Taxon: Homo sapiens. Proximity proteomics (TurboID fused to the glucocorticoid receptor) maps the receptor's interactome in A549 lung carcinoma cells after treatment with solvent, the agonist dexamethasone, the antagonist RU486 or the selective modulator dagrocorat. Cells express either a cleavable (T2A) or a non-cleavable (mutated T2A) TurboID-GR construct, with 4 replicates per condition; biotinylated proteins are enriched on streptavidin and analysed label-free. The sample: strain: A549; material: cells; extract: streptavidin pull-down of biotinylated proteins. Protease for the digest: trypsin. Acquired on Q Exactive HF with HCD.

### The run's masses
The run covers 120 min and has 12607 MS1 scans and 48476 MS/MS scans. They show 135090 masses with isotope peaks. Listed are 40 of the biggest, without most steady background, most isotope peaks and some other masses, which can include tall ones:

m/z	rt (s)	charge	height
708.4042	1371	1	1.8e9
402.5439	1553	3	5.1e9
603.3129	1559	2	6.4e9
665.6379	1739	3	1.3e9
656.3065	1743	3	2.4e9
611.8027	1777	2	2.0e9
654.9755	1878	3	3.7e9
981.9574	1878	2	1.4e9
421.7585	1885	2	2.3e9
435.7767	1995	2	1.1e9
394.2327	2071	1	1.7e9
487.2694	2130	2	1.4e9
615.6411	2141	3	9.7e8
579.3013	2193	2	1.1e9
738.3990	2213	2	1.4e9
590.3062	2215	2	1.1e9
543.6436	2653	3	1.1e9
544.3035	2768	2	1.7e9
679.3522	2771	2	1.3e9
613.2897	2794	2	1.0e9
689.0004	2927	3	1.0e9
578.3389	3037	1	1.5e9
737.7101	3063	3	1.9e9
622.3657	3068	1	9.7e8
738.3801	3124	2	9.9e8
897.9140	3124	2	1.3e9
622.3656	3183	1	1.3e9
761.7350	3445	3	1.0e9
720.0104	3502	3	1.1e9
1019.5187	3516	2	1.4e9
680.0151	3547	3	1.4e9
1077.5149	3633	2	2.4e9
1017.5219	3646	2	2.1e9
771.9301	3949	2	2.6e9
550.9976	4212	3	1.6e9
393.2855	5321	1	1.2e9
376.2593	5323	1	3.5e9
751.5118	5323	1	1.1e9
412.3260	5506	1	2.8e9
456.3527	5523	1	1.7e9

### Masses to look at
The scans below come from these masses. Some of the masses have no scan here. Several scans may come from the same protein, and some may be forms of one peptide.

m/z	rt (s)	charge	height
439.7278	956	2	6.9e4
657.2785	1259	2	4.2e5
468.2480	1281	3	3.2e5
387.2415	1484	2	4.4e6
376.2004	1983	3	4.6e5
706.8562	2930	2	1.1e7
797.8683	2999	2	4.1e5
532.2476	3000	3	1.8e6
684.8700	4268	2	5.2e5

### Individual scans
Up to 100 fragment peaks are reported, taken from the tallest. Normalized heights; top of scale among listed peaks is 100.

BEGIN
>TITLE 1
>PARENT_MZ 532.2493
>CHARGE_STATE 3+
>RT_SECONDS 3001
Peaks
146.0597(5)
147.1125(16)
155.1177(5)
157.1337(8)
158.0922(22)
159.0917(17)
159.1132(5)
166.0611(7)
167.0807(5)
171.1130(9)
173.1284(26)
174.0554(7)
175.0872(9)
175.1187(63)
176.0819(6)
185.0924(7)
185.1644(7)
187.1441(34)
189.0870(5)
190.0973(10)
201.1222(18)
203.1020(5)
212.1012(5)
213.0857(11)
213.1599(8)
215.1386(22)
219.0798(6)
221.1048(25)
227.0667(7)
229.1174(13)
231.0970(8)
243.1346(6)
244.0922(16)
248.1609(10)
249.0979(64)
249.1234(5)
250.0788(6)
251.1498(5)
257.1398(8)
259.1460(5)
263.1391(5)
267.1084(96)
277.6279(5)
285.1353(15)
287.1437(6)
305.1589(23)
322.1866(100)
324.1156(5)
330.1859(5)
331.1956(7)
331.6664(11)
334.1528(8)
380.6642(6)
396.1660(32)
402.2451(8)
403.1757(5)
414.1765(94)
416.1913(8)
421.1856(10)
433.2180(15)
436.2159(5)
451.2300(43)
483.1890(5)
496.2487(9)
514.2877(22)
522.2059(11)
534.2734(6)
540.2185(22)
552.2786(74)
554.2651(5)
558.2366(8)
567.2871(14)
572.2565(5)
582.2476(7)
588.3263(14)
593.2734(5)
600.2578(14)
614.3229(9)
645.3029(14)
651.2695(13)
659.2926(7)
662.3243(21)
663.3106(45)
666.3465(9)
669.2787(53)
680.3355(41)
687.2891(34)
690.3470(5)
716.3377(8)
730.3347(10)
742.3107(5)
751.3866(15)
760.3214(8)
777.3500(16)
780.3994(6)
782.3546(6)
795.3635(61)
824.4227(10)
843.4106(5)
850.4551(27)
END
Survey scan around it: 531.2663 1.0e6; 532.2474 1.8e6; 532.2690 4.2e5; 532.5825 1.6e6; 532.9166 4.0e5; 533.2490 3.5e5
Peak annotations: 175.12 (y1); 322.19 (y2); 451.23 (y3); 552.28 (y4); 680.34 (y5); 795.36 (y6); 267.11 (b2); 414.18 (b3); 600.26 (b4); 687.29 (b5); 158.09 (y1-NH3); 305.16 (y2-NH3); 433.22 (y3-H2O); 662.32 (y5-H2O); 663.31 (y5-NH3); 331.67 (y5-H2O++); 777.35 (y6-H2O); 249.10 (b2-H2O); 396.17 (b3-H2O); 582.25 (b4-H2O); 669.28 (b5-H2O); 782.35 (b6-H2O); 659.29 (a5); 173.13 (internal SI-CO); 201.12 (internal SI); 203.10 (internal TE-CO); 213.09 (internal TE-H2O); 229.12 (internal ID); 231.10 (internal TE); 244.09 (internal DQ); 257.14 (internal HF-CO); 285.14 (internal HF); 334.15 (internal FW); 403.18 (internal FWS-H2O); 421.19 (internal FWS); 534.27 (internal FWSI); 159.09 (imm W)
Match: EHFWSIDQTEFR, near certain, 99%

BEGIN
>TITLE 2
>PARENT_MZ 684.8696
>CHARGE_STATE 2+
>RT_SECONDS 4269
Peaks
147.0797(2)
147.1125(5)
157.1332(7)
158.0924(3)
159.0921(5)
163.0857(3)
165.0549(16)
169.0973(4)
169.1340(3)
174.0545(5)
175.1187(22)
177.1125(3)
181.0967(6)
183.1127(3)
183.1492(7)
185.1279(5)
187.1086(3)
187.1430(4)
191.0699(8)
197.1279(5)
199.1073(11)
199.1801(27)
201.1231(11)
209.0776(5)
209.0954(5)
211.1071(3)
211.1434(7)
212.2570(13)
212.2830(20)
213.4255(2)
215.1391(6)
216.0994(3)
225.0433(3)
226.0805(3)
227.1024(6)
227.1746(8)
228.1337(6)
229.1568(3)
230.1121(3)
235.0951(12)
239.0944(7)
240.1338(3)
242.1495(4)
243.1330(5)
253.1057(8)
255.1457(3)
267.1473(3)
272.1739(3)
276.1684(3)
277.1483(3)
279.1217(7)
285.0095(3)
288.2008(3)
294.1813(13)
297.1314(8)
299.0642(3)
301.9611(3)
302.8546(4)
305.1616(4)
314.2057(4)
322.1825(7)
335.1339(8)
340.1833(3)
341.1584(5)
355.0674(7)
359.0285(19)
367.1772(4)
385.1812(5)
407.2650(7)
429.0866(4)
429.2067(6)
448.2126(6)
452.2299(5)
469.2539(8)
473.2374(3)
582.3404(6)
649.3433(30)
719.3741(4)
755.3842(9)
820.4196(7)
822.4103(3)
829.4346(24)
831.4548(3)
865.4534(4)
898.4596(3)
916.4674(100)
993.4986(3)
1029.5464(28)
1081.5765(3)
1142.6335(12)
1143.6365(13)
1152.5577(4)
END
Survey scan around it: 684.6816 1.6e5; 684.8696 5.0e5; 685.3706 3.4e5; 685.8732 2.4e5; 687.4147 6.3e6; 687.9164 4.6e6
Peak annotations: 175.12 (y1); 322.18 (y2); 469.25 (y3); 582.34 (y4); 829.43 (y6); 916.47 (y7); 1029.55 (y8); 1142.63 (y9); 227.10 (b2); 340.18 (b3); 158.09 (y1-NH3); 305.16 (y2-NH3); 452.23 (y3-NH3); 755.38 (y5-NH3); 898.46 (y7-H2O); 209.10 (b2-H2O); 199.11 (a2); 314.21 (internal LIS); 335.13 (internal SGW[+3.9949]); 159.09 (imm W); 1143.64 (y9 M+1)
Match: EPLISGW[+3.9949]LFFR, very likely, 90%

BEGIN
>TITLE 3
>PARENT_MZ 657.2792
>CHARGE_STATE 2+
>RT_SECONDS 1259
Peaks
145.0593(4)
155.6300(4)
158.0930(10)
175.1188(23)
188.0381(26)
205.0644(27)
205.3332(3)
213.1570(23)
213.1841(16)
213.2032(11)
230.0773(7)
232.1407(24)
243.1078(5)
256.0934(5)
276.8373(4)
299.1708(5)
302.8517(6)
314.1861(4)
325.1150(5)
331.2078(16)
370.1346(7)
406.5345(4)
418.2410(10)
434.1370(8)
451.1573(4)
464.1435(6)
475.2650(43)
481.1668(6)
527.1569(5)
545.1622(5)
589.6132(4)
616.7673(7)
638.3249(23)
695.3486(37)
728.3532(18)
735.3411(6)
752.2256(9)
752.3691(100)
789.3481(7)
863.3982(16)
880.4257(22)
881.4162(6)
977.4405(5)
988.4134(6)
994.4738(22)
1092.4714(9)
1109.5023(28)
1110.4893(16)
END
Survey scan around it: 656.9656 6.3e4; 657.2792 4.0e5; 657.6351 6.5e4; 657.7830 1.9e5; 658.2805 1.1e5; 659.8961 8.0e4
Peak annotations: 175.12 (y1); 232.14 (y2); 331.21 (y3); 418.24 (y4); 475.27 (y5); 638.32 (y6); 695.35 (y7); 752.37 (y8); 880.43 (y9); 994.47 (y10); 1109.50 (y11); 205.06 (b2); 434.14 (b4); 158.09 (y1-NH3); 314.19 (y3-NH3); 735.34 (y8-NH3); 863.40 (y9-NH3); 977.44 (y10-NH3); 1092.47 (y11-NH3); 256.09 (b3-CH4SO); 370.13 (b4-CH4SO); 545.16 (b5-NH3); 145.06 (internal GS); 230.08 (internal DN); 243.11 (internal NQ)
Match: GM[+15.9949]DNQGGYGSVGR, near certain, 99%

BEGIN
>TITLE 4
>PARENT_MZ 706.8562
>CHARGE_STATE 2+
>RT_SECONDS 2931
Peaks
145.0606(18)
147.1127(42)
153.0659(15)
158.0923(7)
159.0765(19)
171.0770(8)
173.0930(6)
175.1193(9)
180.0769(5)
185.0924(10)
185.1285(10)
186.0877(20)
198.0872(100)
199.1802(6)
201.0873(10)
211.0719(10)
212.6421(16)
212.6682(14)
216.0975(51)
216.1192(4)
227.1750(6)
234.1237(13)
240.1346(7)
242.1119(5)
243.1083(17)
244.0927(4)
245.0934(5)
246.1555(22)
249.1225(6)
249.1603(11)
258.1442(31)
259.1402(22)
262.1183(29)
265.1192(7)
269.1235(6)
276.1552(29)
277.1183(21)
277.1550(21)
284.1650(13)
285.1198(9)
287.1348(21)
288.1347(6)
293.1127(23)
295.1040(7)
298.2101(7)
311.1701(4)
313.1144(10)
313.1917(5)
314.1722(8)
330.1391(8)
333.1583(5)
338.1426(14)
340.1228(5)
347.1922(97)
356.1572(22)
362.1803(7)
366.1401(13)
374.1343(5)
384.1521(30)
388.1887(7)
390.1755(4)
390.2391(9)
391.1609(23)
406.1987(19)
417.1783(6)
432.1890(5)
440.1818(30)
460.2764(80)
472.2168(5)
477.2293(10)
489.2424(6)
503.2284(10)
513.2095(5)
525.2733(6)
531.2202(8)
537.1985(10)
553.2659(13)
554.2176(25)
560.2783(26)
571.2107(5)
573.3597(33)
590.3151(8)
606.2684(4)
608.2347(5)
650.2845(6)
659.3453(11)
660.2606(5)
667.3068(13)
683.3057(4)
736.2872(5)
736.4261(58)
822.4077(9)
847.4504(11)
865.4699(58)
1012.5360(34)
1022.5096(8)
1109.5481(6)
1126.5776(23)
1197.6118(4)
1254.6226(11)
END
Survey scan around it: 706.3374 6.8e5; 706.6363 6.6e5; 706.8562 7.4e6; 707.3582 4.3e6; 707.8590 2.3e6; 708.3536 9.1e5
Peak annotations: 147.11 (y1); 276.16 (y2); 347.19 (y3); 460.28 (y4); 573.36 (y5); 736.43 (y6); 865.47 (y7); 1012.54 (y8); 1126.58 (y9); 1197.61 (y10); 159.08 (b2); 216.10 (b3); 287.13 (b4); 258.14 (y2-H2O); 847.45 (y7-H2O); 1109.55 (y9-NH3); 198.09 (b3-H2O); 269.12 (b4-H2O); 384.15 (b5-NH3); 531.22 (b6-NH3); 660.26 (b7-NH3); 259.14 (a4); 145.06 (internal SG); 158.09 (internal AN-CO); 173.09 (internal AE-CO); 185.13 (internal IA); 186.09 (internal AN); 199.18 (internal II-CO); 201.09 (internal AE); 227.18 (internal II); 234.12 (internal NF-CO); 243.11 (internal GAN); 249.12 (internal FE-CO); 249.16 (internal YI-CO); 262.12 (internal NF); 265.12 (internal EY-CO); 277.12 (internal FE); 277.16 (internal YI); 293.11 (internal EY); 298.21 (internal IIA); 314.17 (internal IAE); 330.14 (internal SGAN); 333.16 (internal ANF); 388.19 (internal EYI-H2O); 390.18 (internal GANF); 390.24 (internal YII); 391.16 (internal NFE); 406.20 (internal EYI); 440.18 (internal FEY); 553.27 (internal FEYI)
Match: ASGANFEYIIAEK, near certain, 99%

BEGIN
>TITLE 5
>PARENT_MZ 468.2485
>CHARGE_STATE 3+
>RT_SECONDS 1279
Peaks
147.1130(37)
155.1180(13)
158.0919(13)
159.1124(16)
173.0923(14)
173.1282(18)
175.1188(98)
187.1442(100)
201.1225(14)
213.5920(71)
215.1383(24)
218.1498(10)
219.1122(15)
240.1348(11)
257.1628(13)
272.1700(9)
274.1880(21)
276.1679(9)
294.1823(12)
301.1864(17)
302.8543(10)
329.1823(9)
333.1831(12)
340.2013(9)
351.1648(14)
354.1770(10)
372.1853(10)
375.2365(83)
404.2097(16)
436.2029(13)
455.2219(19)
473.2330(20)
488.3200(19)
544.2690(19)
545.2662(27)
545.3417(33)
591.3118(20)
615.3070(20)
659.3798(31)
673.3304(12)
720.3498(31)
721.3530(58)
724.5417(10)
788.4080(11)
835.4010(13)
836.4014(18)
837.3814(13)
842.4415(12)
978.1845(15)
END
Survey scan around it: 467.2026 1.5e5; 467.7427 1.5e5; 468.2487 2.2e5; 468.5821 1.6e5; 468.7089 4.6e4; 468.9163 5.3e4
Peak annotations: 175.12 (y1); 274.19 (y2); 375.24 (y3); 488.32 (y4); 545.34 (y5); 659.38 (y6); 372.19 (b3); 473.23 (b4); 544.27 (b5); 615.31 (b6); 158.09 (y1-NH3); 257.16 (y2-NH3); 842.44 (y8-NH3); 240.13 (b2-H2O); 354.18 (b3-H2O); 455.22 (b4-H2O)
Match: KENTAAENGLTVR, near certain, 99%

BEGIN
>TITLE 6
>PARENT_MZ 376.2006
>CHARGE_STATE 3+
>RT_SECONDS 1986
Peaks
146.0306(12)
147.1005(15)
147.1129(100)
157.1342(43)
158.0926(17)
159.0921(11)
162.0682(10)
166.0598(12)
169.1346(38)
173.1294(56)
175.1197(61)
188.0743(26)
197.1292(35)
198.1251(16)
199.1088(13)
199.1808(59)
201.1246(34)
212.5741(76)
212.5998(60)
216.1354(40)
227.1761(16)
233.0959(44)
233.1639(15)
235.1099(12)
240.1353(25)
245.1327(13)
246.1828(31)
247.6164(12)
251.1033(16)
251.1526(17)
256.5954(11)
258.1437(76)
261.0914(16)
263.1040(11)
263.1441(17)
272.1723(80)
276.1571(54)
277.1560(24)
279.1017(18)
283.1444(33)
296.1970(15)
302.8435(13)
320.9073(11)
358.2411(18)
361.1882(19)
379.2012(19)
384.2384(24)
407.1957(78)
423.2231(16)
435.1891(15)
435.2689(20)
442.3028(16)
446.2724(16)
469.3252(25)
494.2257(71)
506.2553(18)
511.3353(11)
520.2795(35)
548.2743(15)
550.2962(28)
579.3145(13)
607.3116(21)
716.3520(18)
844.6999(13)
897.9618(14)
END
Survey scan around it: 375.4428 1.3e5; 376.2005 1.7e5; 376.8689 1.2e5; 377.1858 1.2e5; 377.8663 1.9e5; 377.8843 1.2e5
Peak annotations: 147.11 (y1); 276.16 (y2); 407.20 (y3); 520.28 (y4); 216.14 (b2); 379.20 (b3); 494.23 (b4); 247.62 (b4++); 607.31 (b5); 258.14 (y2-H2O); 198.13 (b2-H2O); 199.11 (b2-NH3); 361.19 (b3-H2O); 579.31 (a5)
Match: SKYDILMEK, near certain, 99%

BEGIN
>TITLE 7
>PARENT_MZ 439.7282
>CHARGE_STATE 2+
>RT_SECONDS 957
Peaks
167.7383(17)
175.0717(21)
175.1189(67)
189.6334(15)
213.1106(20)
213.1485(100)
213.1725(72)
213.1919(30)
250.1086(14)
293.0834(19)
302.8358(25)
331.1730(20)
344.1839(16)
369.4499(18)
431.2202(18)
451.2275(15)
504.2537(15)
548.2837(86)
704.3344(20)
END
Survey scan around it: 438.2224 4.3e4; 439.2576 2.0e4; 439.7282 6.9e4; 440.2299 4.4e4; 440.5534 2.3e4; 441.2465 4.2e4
Peak annotations: 175.12 (y1); 451.23 (y3); 548.28 (y4); 175.07 (b2); 331.17 (b3); 704.33 (b6); 344.18 (y5-NH3++)
Match: SSRPFER, very likely, 95%

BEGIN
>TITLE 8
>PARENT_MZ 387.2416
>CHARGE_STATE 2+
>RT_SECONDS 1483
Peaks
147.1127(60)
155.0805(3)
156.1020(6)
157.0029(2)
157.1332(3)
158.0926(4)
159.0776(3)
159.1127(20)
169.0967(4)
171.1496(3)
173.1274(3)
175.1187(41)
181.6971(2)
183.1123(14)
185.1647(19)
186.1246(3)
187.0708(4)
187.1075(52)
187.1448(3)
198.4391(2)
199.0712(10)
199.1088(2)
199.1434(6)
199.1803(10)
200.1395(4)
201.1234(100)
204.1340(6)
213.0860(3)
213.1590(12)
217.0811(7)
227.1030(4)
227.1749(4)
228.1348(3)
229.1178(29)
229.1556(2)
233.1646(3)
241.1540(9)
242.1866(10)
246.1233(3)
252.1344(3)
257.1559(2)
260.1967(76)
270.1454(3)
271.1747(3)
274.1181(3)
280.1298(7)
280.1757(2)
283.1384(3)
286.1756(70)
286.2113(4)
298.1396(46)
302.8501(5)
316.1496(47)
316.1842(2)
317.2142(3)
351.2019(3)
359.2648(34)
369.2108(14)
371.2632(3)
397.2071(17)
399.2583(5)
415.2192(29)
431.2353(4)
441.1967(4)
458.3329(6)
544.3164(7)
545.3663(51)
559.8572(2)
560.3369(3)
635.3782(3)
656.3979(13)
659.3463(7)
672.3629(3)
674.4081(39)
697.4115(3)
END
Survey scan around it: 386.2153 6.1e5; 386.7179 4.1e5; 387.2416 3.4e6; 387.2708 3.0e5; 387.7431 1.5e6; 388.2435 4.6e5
Peak annotations: 147.11 (y1); 260.20 (y2); 359.26 (y3); 458.33 (y4); 545.37 (y5); 674.41 (y6); 229.12 (b2); 316.15 (b3); 415.22 (b4); 242.19 (y2-H2O); 656.40 (y6-H2O); 298.14 (b3-H2O); 397.21 (b4-H2O); 201.12 (a2); 159.11 (internal SV-CO); 169.10 (internal SV-H2O); 171.15 (internal VV-CO); 185.16 (internal VI-CO); 187.11 (internal SV); 199.07 (internal ES-H2O); 199.14 (internal VV); 213.16 (internal VI); 217.08 (internal ES); 286.18 (internal SVV); 399.26 (internal SVVI)
Match: VESVVIK, near certain, 99%

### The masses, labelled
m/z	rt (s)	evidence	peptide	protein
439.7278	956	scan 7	SSRPFER	GTF3C1
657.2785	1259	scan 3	GM[+15.9949]DNQGGYGSVGR	HNRNPH3
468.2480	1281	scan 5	KENTAAENGLTVR	GTF3C1
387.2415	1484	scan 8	VESVVIK	MYOF
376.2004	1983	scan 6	SKYDILMEK	GTF3C1
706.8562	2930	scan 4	ASGANFEYIIAEK	ECHS1
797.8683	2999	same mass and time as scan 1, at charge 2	EHFWSIDQTEFR	MYOF
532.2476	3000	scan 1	EHFWSIDQTEFR	MYOF
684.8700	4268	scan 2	EPLISGW[+3.9949]LFFR	ATP2A2 (or a close relative)

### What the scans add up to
- Scans 1 and 8: 2 peptides of Myoferlin (MYOF, Q9NZM1). These scans cover residues 1338-1344 and 1867-1878 of its 2061 residues.
- Scans 5, 6 and 7: 3 peptides of General transcription factor 3C polypeptide 1 (GTF3C1, Q12789). These scans cover residues 253-261, 1017-1023 and 1143-1155 of its 2109 residues.